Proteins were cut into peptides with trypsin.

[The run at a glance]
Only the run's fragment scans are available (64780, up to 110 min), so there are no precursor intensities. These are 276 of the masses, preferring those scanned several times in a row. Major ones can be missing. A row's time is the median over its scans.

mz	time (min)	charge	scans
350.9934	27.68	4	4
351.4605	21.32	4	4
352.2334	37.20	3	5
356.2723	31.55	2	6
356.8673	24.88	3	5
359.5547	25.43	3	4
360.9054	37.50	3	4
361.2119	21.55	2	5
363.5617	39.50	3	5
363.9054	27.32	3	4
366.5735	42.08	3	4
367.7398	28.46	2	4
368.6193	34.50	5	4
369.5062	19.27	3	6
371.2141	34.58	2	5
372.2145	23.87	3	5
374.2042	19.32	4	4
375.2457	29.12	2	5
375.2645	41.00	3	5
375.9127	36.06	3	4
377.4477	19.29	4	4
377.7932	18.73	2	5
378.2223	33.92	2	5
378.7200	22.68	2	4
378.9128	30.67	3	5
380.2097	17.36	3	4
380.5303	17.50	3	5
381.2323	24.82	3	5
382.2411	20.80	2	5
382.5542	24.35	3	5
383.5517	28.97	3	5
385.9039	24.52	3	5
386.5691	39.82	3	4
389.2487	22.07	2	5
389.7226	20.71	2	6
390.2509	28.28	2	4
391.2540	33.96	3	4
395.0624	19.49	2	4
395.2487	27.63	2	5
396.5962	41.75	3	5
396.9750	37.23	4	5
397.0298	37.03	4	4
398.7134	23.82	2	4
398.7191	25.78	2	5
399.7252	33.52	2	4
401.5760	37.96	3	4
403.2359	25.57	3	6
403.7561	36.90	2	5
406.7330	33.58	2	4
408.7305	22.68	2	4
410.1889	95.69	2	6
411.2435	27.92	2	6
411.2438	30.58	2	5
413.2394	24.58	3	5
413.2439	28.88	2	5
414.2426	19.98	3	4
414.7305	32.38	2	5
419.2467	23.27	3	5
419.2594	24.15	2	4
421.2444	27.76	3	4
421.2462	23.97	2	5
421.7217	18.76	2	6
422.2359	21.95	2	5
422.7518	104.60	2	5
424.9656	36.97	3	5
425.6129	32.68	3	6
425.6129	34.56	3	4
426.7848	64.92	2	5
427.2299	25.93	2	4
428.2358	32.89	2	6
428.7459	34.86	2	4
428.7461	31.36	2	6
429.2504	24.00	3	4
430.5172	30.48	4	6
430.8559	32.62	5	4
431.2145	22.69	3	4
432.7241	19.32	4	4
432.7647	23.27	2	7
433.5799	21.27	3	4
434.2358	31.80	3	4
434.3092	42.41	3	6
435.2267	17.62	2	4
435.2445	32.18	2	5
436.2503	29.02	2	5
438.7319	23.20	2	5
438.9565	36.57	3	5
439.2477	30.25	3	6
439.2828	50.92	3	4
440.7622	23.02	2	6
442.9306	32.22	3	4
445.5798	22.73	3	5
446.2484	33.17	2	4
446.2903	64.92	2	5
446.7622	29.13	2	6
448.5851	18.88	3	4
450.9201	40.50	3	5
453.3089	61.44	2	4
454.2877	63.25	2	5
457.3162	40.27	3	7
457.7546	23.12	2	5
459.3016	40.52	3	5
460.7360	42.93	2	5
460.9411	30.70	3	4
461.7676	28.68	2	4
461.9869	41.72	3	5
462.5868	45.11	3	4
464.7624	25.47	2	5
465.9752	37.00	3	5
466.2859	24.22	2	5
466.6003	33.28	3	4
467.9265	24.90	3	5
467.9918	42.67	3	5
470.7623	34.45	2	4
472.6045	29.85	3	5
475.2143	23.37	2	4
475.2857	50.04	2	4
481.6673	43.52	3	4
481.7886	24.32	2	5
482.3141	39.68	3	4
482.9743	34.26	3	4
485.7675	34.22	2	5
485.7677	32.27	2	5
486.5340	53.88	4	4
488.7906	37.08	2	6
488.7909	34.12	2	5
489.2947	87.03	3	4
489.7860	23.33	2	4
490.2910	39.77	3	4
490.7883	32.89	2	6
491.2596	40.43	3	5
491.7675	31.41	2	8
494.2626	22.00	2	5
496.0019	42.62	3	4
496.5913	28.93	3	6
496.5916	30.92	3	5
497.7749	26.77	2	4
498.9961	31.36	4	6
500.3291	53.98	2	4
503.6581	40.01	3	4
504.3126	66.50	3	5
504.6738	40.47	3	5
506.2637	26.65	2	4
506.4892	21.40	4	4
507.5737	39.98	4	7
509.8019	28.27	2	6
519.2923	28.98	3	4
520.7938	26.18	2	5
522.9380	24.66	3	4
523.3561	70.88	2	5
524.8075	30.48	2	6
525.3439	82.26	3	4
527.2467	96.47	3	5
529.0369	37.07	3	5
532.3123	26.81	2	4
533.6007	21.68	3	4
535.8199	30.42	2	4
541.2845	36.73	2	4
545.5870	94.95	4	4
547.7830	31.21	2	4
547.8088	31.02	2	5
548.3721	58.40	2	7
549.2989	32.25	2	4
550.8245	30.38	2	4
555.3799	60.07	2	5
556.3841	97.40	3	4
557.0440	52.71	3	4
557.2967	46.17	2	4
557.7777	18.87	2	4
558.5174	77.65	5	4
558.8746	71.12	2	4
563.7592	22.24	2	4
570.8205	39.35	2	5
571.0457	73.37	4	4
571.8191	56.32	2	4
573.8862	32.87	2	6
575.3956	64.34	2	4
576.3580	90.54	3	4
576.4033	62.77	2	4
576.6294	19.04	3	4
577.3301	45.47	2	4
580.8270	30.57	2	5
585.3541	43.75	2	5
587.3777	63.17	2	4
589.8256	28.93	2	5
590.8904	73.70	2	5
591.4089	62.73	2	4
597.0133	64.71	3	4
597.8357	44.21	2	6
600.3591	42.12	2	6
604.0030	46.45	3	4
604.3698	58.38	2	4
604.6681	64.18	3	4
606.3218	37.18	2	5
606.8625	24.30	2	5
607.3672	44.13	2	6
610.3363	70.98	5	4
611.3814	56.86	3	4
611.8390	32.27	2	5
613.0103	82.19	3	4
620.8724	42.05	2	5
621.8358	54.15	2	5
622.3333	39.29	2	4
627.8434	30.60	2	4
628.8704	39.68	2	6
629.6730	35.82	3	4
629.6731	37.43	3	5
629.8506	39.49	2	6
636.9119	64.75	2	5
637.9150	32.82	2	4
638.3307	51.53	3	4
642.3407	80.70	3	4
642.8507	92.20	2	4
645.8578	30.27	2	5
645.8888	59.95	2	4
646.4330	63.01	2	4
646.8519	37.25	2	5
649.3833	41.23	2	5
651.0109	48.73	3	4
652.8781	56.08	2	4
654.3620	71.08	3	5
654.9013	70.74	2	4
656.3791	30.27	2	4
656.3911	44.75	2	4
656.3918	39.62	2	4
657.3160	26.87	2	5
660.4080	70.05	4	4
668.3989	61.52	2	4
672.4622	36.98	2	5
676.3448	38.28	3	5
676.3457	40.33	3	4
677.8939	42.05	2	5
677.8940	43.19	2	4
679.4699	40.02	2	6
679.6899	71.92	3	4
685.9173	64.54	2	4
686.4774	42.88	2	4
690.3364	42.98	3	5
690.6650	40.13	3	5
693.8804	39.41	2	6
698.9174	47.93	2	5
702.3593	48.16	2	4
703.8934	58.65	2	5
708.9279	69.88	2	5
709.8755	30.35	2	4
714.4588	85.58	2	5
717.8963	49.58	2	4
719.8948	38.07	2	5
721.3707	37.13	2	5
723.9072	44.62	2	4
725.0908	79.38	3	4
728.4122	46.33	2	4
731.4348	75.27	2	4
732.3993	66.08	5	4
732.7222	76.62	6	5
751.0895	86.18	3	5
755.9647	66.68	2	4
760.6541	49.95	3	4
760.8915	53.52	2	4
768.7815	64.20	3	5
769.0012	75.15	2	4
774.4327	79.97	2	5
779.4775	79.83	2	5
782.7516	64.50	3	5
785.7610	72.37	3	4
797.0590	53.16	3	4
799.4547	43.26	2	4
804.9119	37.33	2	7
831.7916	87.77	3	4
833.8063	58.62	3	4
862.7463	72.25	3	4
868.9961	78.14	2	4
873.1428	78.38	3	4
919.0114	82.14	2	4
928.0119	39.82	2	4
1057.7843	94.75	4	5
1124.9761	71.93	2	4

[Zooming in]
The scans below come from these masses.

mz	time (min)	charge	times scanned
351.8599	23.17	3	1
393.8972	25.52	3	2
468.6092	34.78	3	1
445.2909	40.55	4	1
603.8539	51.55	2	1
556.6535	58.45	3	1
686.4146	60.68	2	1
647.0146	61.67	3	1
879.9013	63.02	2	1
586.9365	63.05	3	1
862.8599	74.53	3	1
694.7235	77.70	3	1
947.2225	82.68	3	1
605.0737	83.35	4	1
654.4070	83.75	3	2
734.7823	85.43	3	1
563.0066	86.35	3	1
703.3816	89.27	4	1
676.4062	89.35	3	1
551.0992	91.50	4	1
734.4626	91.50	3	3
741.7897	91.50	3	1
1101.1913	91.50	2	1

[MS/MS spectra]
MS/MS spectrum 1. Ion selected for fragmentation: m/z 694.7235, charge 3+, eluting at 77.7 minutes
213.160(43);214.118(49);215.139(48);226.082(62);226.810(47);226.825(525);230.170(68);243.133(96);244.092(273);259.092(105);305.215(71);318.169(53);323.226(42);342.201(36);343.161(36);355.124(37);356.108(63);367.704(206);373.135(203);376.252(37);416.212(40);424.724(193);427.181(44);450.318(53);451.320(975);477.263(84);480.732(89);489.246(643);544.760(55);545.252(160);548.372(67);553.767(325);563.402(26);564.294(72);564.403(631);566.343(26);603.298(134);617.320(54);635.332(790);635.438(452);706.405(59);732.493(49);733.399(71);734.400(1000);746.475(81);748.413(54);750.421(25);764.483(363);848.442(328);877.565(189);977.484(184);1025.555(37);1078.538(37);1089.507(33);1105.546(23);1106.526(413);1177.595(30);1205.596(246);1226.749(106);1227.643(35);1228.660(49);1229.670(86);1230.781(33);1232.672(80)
Match: [TMTpro]-GDSAVNEEVIEALK[TMTpro] 99%
Ion assignments: 213.160 is VI internal; 214.118 is VN internal; 215.139 is IE-28 internal; 226.082 is NE-18 internal; 243.133 is IE internal; 244.092 is NE internal; 259.092 is EE internal; 305.215 is whole tag; 342.201 is EVI internal; 343.161 is VNE internal; 355.124 is NEE-18 internal; 373.135 is NEE internal; 451.320 is y1; 477.263 is b2; 564.294 is b3; 564.403 is y2; 617.320 is b4-18; 635.332 is b4; 635.438 is y3; 706.405 is a5; 734.400 is b5; 746.475 is y4-18; 764.483 is y4; 848.442 is b6; 877.565 is y5; 977.484 is b7; 1078.538 is a8; 1089.507 is b8-17; 1106.526 is b8; 1177.595 is a9; 1205.596 is b9

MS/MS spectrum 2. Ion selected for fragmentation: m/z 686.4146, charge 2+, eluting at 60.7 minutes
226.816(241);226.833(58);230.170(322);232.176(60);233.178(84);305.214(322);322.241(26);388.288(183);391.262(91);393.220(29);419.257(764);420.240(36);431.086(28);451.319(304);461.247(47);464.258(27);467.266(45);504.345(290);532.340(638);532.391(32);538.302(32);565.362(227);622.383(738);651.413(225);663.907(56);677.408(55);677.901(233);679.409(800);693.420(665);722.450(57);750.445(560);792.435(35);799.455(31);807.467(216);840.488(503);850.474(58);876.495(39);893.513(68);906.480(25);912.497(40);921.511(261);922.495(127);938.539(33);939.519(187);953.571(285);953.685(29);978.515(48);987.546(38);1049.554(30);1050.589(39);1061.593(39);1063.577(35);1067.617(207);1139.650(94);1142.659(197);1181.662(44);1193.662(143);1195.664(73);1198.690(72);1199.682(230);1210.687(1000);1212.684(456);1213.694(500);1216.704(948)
Match: [TMTpro]-NLFAGNK[TMTpro] 99%
Ion assignments: 305.214 is whole tag; 391.262 is a1; 419.257 is b1; 451.319 is y1; 504.345 is a2; 532.340 is b2; 565.362 is y2; 622.383 is y3; 651.413 is a3; 677.408 is prec-18^2+; 677.901 is prec-17^2+; 679.409 is b3; 693.420 is y4; 722.450 is a4; 750.445 is b4; 807.467 is b5; 840.488 is y5; 893.513 is a6; 921.511 is b6; 953.571 is y6

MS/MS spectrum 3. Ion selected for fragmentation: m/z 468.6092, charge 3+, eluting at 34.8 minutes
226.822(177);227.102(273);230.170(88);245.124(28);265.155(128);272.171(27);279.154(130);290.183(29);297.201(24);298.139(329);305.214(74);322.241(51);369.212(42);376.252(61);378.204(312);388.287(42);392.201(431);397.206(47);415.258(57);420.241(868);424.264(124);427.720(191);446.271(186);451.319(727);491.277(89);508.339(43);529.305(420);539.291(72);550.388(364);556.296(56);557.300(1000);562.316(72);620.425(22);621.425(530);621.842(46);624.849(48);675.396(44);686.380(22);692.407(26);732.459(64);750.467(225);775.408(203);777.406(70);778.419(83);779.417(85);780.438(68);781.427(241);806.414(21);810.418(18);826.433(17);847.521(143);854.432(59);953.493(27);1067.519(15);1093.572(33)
Match: [TMTpro]-DHPEAVK[TMTpro] 99%
Ion assignments: 227.102 is PE internal; 279.154 is b2^2+; 298.139 is PEA internal; 305.214 is whole tag; 392.201 is b4^2+; 397.206 is PEAV internal; 415.258 is y5-18^2+; 420.241 is b1; 424.264 is y5^2+; 427.720 is b5^2+; 451.319 is y1; 529.305 is a2; 539.291 is b2-18; 550.388 is y2; 557.300 is b2; 621.425 is y3; 732.459 is y4-18; 750.467 is y4; 826.433 is a5; 847.521 is y5; 854.432 is b5; 953.493 is b6

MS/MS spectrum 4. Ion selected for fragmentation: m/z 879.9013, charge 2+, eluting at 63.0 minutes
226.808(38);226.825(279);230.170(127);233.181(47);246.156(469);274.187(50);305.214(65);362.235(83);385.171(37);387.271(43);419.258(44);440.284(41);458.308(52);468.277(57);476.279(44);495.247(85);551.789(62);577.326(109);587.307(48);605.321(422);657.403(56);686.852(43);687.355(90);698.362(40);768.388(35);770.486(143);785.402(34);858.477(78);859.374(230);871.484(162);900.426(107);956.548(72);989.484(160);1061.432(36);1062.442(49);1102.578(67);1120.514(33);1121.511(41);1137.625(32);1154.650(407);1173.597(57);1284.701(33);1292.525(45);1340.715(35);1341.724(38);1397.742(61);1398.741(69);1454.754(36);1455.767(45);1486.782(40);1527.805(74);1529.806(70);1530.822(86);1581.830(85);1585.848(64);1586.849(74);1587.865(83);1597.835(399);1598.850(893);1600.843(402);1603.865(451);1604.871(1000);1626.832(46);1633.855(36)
Match: [TMTpro]-YTESDYGMFDAR 90%
Ion assignments: 246.156 is y2; 305.214 is whole tag; 440.284 is a1; 468.277 is b1; 698.362 is b3; 785.402 is b4; 859.374 is y7; 900.426 is b5; 1061.432 is y9; 1120.514 is b7; 1121.511 is b7 M+1
Probably co-isolated: [TMTpro]-GGGEPTGELAQALVR (2+, m/z 879.99): 274.187 is y2; 387.271 is y3; 419.258 is b2; 458.308 is y4; 476.279 is b3; 605.321 is b4; 657.403 is y6; 770.486 is y7; 956.548 is y9; 989.484 is b8; 1154.650 is y11; 1340.715 is y13; 1397.742 is y14

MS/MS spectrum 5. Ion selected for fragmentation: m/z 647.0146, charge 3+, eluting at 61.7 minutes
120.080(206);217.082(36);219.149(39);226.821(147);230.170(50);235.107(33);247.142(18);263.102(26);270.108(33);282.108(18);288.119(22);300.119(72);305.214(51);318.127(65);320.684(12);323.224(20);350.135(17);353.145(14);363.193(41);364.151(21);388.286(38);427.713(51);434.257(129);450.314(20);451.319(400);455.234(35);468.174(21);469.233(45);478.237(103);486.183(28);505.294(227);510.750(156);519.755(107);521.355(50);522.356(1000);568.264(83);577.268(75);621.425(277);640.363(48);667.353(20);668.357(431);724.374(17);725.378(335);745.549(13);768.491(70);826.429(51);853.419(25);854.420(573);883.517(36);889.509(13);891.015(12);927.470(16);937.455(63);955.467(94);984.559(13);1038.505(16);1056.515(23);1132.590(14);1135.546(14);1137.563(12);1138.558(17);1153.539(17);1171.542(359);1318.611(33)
Match: [TMTpro]-EAYGETTDFVAK[TMTpro] 99%
Ion assignments: 120.080 is Imm-F; 217.082 is TD internal; 219.149 is FV-28 internal; 235.107 is AY internal; 247.142 is FV internal; 263.102 is DF internal; 270.108 is GET-18 internal; 288.119 is GET internal; 300.119 is TTD-18 internal; 305.214 is whole tag; 318.127 is TTD internal; 350.135 is YGE internal; 364.151 is TDF internal; 434.257 is b1; 451.319 is y1; 505.294 is b2; 522.356 is y2; 621.425 is y3; 640.363 is a3; 668.357 is b3; 725.378 is b4; 768.491 is y4; 826.429 is a5; 854.420 is b5; 883.517 is y5; 927.470 is a6; 937.455 is b6-18; 955.467 is b6; 984.559 is y6; 1038.505 is b7-18; 1056.515 is b7; 1153.539 is b8-18; 1171.542 is b8; 1318.611 is b9

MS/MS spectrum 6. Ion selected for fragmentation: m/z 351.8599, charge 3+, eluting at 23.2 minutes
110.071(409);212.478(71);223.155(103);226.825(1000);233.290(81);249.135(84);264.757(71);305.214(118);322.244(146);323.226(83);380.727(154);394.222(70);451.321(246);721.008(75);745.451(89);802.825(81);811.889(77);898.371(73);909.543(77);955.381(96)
Match: no confident match

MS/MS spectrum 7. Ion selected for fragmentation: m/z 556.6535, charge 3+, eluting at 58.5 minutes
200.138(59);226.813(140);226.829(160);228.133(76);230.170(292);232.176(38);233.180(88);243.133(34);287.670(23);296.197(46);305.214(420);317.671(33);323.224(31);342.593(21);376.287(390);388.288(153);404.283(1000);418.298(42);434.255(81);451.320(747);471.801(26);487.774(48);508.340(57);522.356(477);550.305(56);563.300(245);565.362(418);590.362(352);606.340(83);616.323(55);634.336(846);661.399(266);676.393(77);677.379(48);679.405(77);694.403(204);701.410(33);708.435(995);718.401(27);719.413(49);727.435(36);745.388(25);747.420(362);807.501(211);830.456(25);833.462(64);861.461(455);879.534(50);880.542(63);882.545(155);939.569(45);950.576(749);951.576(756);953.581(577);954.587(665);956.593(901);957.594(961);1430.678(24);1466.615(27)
Match: [TMTpro]-EEALNLENK[TMTpro] 99%
Ion assignments: 305.214 is whole tag; 434.255 is b1; 451.320 is y1; 563.300 is b2; 565.362 is y2; 606.340 is a3; 616.323 is b3-18; 634.336 is b3; 676.393 is y3-18; 677.379 is y3-17; 694.403 is y3; 747.420 is b4; 861.461 is b5

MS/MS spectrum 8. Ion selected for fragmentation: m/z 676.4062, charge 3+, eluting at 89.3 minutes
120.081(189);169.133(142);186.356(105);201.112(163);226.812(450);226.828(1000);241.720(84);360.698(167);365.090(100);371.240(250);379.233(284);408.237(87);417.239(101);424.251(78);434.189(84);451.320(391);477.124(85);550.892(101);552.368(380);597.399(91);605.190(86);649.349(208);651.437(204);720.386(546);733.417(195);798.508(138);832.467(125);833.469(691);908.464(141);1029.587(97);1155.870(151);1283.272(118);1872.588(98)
Match: [TMTpro]-SDAAALPVLSFVTK[TMTpro] 99%
Ion assignments: 120.081 is Imm-F; 451.320 is y1; 552.368 is y2; 649.349 is b4; 651.437 is y3; 720.386 is b5; 798.508 is y4; 833.469 is b6; 1029.587 is b8

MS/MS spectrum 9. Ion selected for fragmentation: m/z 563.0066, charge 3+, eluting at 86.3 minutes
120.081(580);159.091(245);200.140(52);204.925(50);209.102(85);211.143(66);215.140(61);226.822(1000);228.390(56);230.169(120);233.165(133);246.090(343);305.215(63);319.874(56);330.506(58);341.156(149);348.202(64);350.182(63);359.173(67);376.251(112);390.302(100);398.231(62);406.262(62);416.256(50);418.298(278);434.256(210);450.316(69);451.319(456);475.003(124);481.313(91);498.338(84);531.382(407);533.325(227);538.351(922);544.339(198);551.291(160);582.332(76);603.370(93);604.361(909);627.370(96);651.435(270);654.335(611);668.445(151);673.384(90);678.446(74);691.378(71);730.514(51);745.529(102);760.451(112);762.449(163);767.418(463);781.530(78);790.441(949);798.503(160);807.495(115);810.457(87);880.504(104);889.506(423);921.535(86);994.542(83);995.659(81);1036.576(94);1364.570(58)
Match: [TMTpro]-EVAWVFISK[TMTpro] 99%
Ion assignments: 120.081 is Imm-F; 159.091 is Imm-W; 305.215 is whole tag; 406.262 is a1; 434.256 is b1; 451.319 is y1; 533.325 is b2; 538.351 is y2; 604.361 is b3; 651.435 is y3; 762.449 is a4; 790.441 is b4; 798.503 is y4; 889.506 is b5; 1036.576 is b6

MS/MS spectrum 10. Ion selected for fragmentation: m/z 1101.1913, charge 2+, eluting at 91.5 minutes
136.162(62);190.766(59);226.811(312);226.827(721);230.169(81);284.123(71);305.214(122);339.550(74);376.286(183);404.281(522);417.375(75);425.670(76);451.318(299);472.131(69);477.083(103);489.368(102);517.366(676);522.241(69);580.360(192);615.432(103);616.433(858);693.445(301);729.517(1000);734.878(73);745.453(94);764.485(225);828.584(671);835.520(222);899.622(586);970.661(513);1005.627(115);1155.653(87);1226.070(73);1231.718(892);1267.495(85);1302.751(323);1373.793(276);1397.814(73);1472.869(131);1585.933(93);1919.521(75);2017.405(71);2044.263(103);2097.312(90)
Match: [TMTpro]-VLVLVAAPEGIAALEK[TMTpro] 99%
Ion assignments: 284.123 is PEG internal; 305.214 is whole tag; 376.286 is a1; 404.281 is b1; 451.318 is y1; 489.368 is a2; 517.366 is b2; 580.360 is y2; 616.433 is b3; 693.445 is y3; 729.517 is b4; 764.485 is y4; 828.584 is b5; 835.520 is y5; 899.622 is b6; 970.661 is b7; 1005.627 is y7; 1231.718 is y9; 1302.751 is y10; 1373.793 is y11; 1472.869 is y12; 1585.933 is y13

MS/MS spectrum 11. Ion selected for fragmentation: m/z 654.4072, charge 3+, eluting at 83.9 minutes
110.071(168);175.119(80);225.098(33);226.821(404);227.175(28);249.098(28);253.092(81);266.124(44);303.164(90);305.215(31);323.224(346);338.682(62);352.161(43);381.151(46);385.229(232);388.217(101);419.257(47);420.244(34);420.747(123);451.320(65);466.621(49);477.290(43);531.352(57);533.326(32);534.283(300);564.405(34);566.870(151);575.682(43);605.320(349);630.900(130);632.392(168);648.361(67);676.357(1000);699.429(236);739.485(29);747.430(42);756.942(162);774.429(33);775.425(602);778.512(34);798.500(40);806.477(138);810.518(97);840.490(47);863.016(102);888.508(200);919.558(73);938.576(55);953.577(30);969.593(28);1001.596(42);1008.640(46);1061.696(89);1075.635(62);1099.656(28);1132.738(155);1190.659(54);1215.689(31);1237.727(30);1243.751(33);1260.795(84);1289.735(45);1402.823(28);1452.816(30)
Match: [TMTpro]-DLVHAIPLYAIK[TMTpro] 90%
Ion assignments: 110.071 is Imm-H; 305.215 is whole tag; 385.229 is b4^2+; 420.244 is b1; 420.747 is b5^2+; 451.320 is y1; 477.290 is b6^2+; 533.326 is b2; 564.405 is y2; 632.392 is b3; 798.500 is y4; 840.490 is b5; 953.577 is b6; 1008.640 is y6

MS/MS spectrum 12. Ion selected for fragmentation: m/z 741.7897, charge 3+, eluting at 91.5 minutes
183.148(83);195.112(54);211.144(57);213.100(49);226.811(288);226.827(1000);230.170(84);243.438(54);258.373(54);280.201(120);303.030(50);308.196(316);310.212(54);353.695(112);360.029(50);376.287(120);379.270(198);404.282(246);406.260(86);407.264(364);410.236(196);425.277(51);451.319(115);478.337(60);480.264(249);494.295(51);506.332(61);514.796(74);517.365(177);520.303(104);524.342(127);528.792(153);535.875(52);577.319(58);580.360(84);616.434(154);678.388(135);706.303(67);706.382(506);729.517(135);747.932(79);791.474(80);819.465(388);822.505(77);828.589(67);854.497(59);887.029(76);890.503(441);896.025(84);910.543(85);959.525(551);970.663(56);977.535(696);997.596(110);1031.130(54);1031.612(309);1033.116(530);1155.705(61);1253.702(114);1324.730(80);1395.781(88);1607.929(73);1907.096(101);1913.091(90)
Against scan 10, this peptide measures about 21.98 Da heavier. Shared peaks include that scan's b1, b2, b3, b4, b5, b7, y1 and y2. Shifted by that mass: scan 10's y9 to 1253.702, y10 to 1324.730, y11 to 1395.781, y13 to 1607.929.
Match: [TMTpro]-VLVLVAAPEGIAALEK[TMTpro] with a sodium ion in place of a proton (+21.982 Da); the site is not settled 90%
Ion assignments: 376.287 is a1; 404.282 is b1; 451.319 is y1; 517.365 is b2; 580.360 is y2; 616.434 is b3; 729.517 is b4; 747.932 is y12^2+; 828.589 is b5; 910.543 is y15^2+; 970.663 is b7; 1253.702 is y9; 1324.730 is y10; 1395.781 is y11; 1607.929 is y13

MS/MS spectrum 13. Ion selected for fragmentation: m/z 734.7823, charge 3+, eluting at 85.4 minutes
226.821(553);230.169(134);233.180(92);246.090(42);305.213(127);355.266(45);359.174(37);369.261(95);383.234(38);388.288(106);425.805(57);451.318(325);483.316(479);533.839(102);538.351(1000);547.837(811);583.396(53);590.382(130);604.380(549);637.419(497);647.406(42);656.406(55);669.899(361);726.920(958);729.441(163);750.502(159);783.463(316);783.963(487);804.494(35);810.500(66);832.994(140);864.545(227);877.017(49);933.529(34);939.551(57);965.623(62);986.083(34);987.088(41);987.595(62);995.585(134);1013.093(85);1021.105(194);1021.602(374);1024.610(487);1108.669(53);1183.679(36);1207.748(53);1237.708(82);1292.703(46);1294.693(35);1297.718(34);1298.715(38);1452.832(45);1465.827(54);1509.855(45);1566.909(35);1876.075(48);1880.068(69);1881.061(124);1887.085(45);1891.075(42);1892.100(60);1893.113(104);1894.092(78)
Match: [TMTpro]-K[TMTpro]IDEIMNLVSK[TMTpro] 99%
Ion assignments: 246.090 is MN internal; 305.213 is whole tag; 359.174 is IMN internal; 369.261 is b1^2+; 425.805 is b2^2+; 451.318 is y1; 483.316 is b3^2+; 538.351 is y2; 547.837 is b4^2+; 604.380 is b5^2+; 637.419 is y3; 669.899 is b6^2+; 726.920 is b7^2+; 750.502 is y4; 783.463 is b8^2+; 783.963 is b8^2+ M+1; 832.994 is b9^2+; 864.545 is y5; 965.623 is b3; 995.585 is y6; 1108.669 is y7; 1207.748 is b5; 1237.708 is y8; 1452.832 is b7; 1465.827 is y10

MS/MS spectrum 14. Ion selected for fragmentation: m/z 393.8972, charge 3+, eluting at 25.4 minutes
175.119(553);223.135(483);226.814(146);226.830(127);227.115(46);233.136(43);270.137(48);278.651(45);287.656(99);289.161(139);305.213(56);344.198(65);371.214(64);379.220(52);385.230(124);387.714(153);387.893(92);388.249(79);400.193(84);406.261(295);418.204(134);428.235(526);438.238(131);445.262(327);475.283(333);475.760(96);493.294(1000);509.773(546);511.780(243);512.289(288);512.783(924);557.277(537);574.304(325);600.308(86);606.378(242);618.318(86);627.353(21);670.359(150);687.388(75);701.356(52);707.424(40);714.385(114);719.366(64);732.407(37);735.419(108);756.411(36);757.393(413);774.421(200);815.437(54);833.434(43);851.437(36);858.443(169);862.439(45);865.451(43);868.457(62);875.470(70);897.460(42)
Match: [TMTpro]-TSIEGGRR 99%
Ion assignments: 175.119 is y1; 223.135 is y4^2+; 278.651 is y5-18^2+; 287.656 is y5^2+; 305.213 is whole tag; 344.198 is y6^2+; 371.214 is y3-17; 387.714 is y7^2+; 387.893 is prec-18^3+; 400.193 is EGGR internal; 406.261 is b1; 428.235 is y4-17; 445.262 is y4; 475.283 is b2-18; 493.294 is b2; 557.277 is y5-17; 574.304 is y5; 606.378 is b3; 670.359 is y6-17; 687.388 is y6; 707.424 is a4; 735.419 is b4; 756.411 is y7-18; 757.393 is y7-17; 774.421 is y7

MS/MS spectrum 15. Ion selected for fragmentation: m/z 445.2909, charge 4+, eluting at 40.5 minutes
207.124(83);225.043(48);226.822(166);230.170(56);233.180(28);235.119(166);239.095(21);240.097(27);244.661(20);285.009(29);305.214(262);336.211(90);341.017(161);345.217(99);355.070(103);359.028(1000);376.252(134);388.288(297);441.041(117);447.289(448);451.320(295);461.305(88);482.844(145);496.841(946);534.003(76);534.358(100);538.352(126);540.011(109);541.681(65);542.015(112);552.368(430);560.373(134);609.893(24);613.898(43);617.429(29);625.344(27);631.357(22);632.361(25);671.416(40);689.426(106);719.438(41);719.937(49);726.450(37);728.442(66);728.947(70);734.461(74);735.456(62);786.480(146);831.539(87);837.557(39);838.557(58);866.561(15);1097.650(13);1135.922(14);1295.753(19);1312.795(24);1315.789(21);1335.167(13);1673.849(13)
Match: [TMTpro]-AAIK[TMTpro]PHTK[TMTpro] 99%
Ion assignments: 207.124 is PH-28 internal; 235.119 is PH internal; 305.214 is whole tag; 336.211 is y3-18^2+; 345.217 is y3^2+; 376.252 is b1; 441.041 is prec-17^4+; 447.289 is b2; 451.320 is y1; 496.841 is b4^2+; 534.358 is y2-18; 552.368 is y2; 560.373 is b3; 609.893 is y5^2+; 613.898 is b6^2+; 617.429 is AIK[TMTpro] internal; 671.416 is y3-18; 689.426 is y3; 786.480 is y4

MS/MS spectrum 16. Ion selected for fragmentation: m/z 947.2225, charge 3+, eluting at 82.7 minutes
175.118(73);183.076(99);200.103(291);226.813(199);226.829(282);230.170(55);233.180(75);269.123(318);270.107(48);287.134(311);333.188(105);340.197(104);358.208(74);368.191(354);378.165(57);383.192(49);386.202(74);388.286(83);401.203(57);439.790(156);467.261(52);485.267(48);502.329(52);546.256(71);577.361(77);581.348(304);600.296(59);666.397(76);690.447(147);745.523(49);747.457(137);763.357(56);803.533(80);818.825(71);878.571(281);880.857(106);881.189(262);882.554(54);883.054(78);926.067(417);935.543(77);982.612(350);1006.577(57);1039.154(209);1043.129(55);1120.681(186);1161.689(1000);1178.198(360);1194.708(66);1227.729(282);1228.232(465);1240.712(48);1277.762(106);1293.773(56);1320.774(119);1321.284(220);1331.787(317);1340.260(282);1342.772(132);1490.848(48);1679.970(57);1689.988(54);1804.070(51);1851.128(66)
Match: AQSVVDYLISK[TMTpro]GIPADK[TMTpro]ISAR 99%
Ion assignments: 175.118 is y1; 183.076 is b2-17; 200.103 is b2; 269.123 is b3-18; 270.107 is b3-17; 287.134 is b3; 333.188 is y3; 358.208 is a4; 368.191 is b4-18; 378.165 is VDY internal; 386.202 is b4; 401.203 is SVVD internal; 439.790 is y5^2+; 467.261 is b5-18; 485.267 is b5; 577.361 is SK[TMTpro]G internal; 581.348 is y8^2+; 600.296 is b6; 666.397 is y10^2+; 690.447 is ISK[TMTpro]G internal; 763.357 is b7; 878.571 is y5; 880.857 is y19^3+; 881.189 is y19^3+ M+1; 882.554 is y11^2+; 883.054 is y11^2+ M+1; 926.067 is y12^2+; 982.612 is y13^2+; 1039.154 is y14^2+; 1120.681 is y15^2+; 1161.689 is y8; 1178.198 is y16^2+; 1227.729 is y17^2+; 1228.232 is y17^2+ M+1; 1320.774 is y19^2+; 1321.284 is y19^2+ M+1; 1331.787 is y10; 1490.848 is b11-18; 1851.128 is y12

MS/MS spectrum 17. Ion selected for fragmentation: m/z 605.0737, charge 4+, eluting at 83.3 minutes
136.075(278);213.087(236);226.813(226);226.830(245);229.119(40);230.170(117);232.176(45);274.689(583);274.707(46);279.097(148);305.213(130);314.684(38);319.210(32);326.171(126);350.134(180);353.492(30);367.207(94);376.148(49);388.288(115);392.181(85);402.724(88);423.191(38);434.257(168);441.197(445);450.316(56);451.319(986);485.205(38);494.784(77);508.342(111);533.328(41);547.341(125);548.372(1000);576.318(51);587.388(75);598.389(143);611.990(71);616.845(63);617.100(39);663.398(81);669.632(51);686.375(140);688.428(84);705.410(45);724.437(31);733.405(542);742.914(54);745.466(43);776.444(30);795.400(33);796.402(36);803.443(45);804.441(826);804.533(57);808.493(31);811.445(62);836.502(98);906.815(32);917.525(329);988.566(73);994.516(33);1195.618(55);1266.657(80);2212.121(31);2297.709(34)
Match: [TMTpro]-EIGEALYDAYPDLDPK[TMTpro] 99%
Ion assignments: 136.075 is Imm-Y; 213.087 is PD internal; 229.119 is DL internal; 274.689 is y2^2+; 279.097 is YD internal; 305.213 is whole tag; 326.171 is PDL internal; 350.134 is YDA internal; 376.148 is YPD internal; 392.181 is LYD internal; 434.257 is b1; 441.197 is PDLD internal; 451.319 is y1; 494.784 is y6^2+; 547.341 is b2; 548.372 is y2; 576.318 is y7^2+; 663.398 is y3; 705.410 is a4; 733.405 is b4; 776.444 is a5; 804.441 is b5; 917.525 is b6; 988.566 is y6; 1195.618 is b8; 1266.657 is b9

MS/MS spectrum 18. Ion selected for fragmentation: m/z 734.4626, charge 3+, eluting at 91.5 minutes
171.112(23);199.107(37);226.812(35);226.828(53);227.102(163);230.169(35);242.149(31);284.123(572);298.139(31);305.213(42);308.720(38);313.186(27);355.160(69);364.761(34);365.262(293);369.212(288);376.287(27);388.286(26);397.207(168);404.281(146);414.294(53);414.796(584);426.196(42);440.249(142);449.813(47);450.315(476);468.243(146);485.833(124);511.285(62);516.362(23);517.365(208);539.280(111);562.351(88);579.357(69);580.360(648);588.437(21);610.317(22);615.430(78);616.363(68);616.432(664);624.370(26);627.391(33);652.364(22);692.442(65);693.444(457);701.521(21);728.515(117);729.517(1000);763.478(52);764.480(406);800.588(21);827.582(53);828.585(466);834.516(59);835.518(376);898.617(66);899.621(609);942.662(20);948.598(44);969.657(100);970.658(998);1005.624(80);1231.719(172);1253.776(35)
The same neutral mass as scan 10, in a different charge state and at about the same time. The peaks in common include that scan's b6, b7, y2, y3, y4, y5, y7 and y9.
Match: [TMTpro]-VLVLVAAPEGIAALEK[TMTpro] 99%
Ion assignments: 171.112 is VA internal; 199.107 is PE-28 internal; 227.102 is PE internal; 242.149 is VAA internal; 284.123 is PEG internal; 298.139 is APE internal; 305.213 is whole tag; 313.186 is GIAA internal; 355.160 is APEG internal; 376.287 is a1; 397.207 is PEGI internal; 404.281 is b1; 468.243 is PEGIA internal; 517.365 is b2; 539.280 is PEGIAA internal; 562.351 is y2-18; 580.360 is y2; 588.437 is a3; 616.363 is y9^2+; 616.432 is b3; 693.444 is y3; 701.521 is a4; 729.517 is b4; 764.480 is y4; 800.588 is a5; 828.585 is b5; 835.518 is y5; 899.621 is b6; 942.662 is a7; 948.598 is y6; 970.658 is b7; 1005.624 is y7; 1231.719 is y9; 1253.776 is b10

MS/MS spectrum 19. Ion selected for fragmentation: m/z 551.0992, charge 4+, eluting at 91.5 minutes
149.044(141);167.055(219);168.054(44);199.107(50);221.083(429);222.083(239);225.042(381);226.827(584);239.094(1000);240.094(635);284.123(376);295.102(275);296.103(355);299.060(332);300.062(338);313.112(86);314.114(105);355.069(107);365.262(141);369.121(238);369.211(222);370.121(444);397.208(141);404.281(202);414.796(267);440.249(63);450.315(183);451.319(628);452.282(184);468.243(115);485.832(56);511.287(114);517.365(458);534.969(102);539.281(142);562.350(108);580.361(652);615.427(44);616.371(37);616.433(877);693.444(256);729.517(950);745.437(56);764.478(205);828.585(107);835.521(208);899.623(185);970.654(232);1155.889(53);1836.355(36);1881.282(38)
The same neutral mass as scan 10, at another charge and at about the same time. Recurring here: scan 10's b5, b6, b7, y1, y2, y3, y4 and y5.
Match: [TMTpro]-VLVLVAAPEGIAALEK[TMTpro] 99%
Ion assignments: 284.123 is PEG internal; 397.208 is PEGI internal; 404.281 is b1; 451.319 is y1; 468.243 is PEGIA internal; 517.365 is b2; 539.281 is PEGIAA internal; 562.350 is y2-18; 580.361 is y2; 616.433 is b3; 693.444 is y3; 729.517 is b4; 764.478 is y4; 828.585 is b5; 835.521 is y5; 899.623 is b6; 970.654 is b7

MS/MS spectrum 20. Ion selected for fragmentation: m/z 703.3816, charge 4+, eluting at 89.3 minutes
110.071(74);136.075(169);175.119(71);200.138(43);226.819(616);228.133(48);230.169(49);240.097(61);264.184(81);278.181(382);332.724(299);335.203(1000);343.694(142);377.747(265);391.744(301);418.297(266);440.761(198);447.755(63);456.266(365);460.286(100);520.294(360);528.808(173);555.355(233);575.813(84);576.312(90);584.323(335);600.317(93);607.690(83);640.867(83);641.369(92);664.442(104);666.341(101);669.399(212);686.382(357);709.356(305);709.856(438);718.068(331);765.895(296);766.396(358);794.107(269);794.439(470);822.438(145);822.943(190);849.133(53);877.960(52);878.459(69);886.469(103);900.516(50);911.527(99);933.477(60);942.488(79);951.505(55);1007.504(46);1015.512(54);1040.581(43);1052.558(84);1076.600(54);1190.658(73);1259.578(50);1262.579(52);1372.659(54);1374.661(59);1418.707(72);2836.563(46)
Match: [TMTpro]-LHNIEQQLLSMFGDTDGK[TMTpro]R 99%
Ion assignments: 110.071 is Imm-H; 175.119 is y1; 200.138 is NI-28 internal; 228.133 is NI internal; 278.181 is b2^2+; 332.724 is y3^2+; 335.203 is b3^2+; 391.744 is b4^2+; 418.297 is b1; 440.761 is y5^2+; 447.755 is b5-17^2+; 456.266 is b5^2+; 520.294 is b6^2+; 555.355 is b2; 575.813 is b7-17^2+; 576.312 is b7-17^2+ M+1; 584.323 is b7^2+; 600.317 is y8^2+; 640.867 is b8^2+; 641.369 is b8^2+ M+1; 664.442 is y3; 669.399 is b3; 709.356 is y10^2+; 709.856 is y10^2+ M+1; 765.895 is y11^2+; 766.396 is y11^2+ M+1; 822.438 is y12^2+; 822.943 is y12^2+ M+1; 877.960 is y13-17^2+; 878.459 is y13-17^2+ M+1; 886.469 is y13^2+; 911.527 is b5; 1052.558 is y7

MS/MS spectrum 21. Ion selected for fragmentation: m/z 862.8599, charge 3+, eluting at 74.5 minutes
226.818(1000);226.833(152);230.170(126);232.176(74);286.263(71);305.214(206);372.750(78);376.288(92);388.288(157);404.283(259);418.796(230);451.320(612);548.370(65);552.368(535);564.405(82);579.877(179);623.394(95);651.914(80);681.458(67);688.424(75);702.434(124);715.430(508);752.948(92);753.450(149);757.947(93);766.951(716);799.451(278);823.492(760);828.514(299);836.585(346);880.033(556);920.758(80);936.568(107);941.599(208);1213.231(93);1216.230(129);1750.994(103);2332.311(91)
Match: [TMTpro]-VK[TMTpro]PPQSGTELLLYTK[TMTpro] 99%
Ion assignments: 305.214 is whole tag; 376.288 is a1; 404.283 is b1; 418.796 is b2^2+; 451.320 is y1; 552.368 is y2; 579.877 is b5^2+; 623.394 is b6^2+; 702.434 is b8^2+; 715.430 is y3; 757.947 is b9-18^2+; 766.951 is b9^2+; 823.492 is b10^2+; 828.514 is y4; 836.585 is b2; 880.033 is b11^2+; 936.568 is b12^2+; 941.599 is y5; 1750.994 is y13

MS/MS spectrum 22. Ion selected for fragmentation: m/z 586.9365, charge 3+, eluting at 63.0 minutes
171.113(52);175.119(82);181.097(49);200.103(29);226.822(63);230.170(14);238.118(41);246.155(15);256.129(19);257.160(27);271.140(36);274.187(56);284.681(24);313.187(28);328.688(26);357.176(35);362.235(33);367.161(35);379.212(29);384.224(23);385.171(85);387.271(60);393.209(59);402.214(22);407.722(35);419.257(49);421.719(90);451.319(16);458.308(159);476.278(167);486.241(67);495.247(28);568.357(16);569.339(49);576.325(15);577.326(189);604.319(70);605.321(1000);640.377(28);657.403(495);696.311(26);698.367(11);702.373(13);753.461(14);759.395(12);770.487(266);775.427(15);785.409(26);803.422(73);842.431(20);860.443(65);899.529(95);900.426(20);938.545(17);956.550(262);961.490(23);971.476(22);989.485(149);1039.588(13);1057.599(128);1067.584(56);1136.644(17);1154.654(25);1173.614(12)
The same neutral mass as scan 4, at another charge and at about the same time. The peaks in common include that scan's b3, b5 and y2.
Match: [TMTpro]-YTESDYGMFDAR 90%
Ion assignments: 175.119 is y1; 181.097 is y3^2+; 246.155 is y2; 696.311 is y6; 698.367 is b3; 900.426 is b5
Probably co-isolated: [TMTpro]-GGGEPTGELAQALVR (3+, m/z 586.99): 274.187 is y2; 387.271 is y3; 419.257 is b2; 458.308 is y4; 476.278 is b3; 605.321 is b4; 657.403 is y6; 702.373 is b5; 770.487 is y7; 803.422 is b6; 860.443 is b7; 899.529 is y8; 956.550 is y9; 989.485 is b8; 1057.599 is y10; 1154.654 is y11

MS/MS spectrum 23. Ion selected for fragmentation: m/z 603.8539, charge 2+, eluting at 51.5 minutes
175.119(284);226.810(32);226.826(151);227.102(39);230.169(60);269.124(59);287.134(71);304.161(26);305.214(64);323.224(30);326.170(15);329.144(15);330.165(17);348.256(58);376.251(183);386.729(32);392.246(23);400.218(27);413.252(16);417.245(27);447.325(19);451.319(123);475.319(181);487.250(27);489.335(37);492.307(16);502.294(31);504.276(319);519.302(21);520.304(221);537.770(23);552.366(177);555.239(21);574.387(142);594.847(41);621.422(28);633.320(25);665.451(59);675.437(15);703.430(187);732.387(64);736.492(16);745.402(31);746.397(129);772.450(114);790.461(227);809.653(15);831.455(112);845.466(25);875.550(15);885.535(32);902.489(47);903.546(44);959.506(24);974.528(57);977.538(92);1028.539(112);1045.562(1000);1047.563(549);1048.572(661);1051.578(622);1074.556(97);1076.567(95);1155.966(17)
Match: [TMTpro]-AVVESIQ[Deamidated]R 99%
Ion assignments: 175.119 is y1; 287.134 is y2-17; 304.161 is y2; 305.214 is whole tag; 330.165 is ESI internal; 348.256 is a1; 376.251 is b1; 400.218 is y3-17; 417.245 is y3; 447.325 is a2; 475.319 is b2; 487.250 is y4-17; 504.276 is y4; 574.387 is b3; 594.847 is prec-18^2+; 633.320 is y5; 675.437 is a4; 703.430 is b4; 732.387 is y6; 772.450 is b5-18; 790.461 is b5; 831.455 is y7; 875.550 is a6; 885.535 is b6-18; 903.546 is b6

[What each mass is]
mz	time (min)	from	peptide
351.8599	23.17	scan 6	unassigned
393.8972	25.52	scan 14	[TMTpro]-TSIEGGRR
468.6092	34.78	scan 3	[TMTpro]-DHPEAVK[TMTpro]
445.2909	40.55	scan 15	[TMTpro]-AAIK[TMTpro]PHTK[TMTpro]
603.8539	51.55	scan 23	[TMTpro]-AVVESIQ[Deamidated]R
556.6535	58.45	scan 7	[TMTpro]-EEALNLENK[TMTpro]
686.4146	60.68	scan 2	[TMTpro]-NLFAGNK[TMTpro]
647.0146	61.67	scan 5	[TMTpro]-EAYGETTDFVAK[TMTpro]
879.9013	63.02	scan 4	[TMTpro]-YTESDYGMFDAR
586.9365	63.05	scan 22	[TMTpro]-YTESDYGMFDAR
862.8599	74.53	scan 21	[TMTpro]-VK[TMTpro]PPQSGTELLLYTK[TMTpro]
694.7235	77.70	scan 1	[TMTpro]-GDSAVNEEVIEALK[TMTpro]
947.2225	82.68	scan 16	AQSVVDYLISK[TMTpro]GIPADK[TMTpro]ISAR
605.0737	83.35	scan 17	[TMTpro]-EIGEALYDAYPDLDPK[TMTpro]
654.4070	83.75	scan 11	[TMTpro]-DLVHAIPLYAIK[TMTpro]
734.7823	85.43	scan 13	[TMTpro]-K[TMTpro]IDEIMNLVSK[TMTpro]
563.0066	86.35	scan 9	[TMTpro]-EVAWVFISK[TMTpro]
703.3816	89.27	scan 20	[TMTpro]-LHNIEQQLLSMFGDTDGK[TMTpro]R
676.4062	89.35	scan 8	[TMTpro]-SDAAALPVLSFVTK[TMTpro]
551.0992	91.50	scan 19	[TMTpro]-VLVLVAAPEGIAALEK[TMTpro]
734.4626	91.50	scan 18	[TMTpro]-VLVLVAAPEGIAALEK[TMTpro]
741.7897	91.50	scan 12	[TMTpro]-VLVLVAAPEGIAALEK[TMTpro] and a sodium ion in place of a proton (+21.982 Da), position not fixed by the fragments
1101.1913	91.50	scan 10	[TMTpro]-VLVLVAAPEGIAALEK[TMTpro]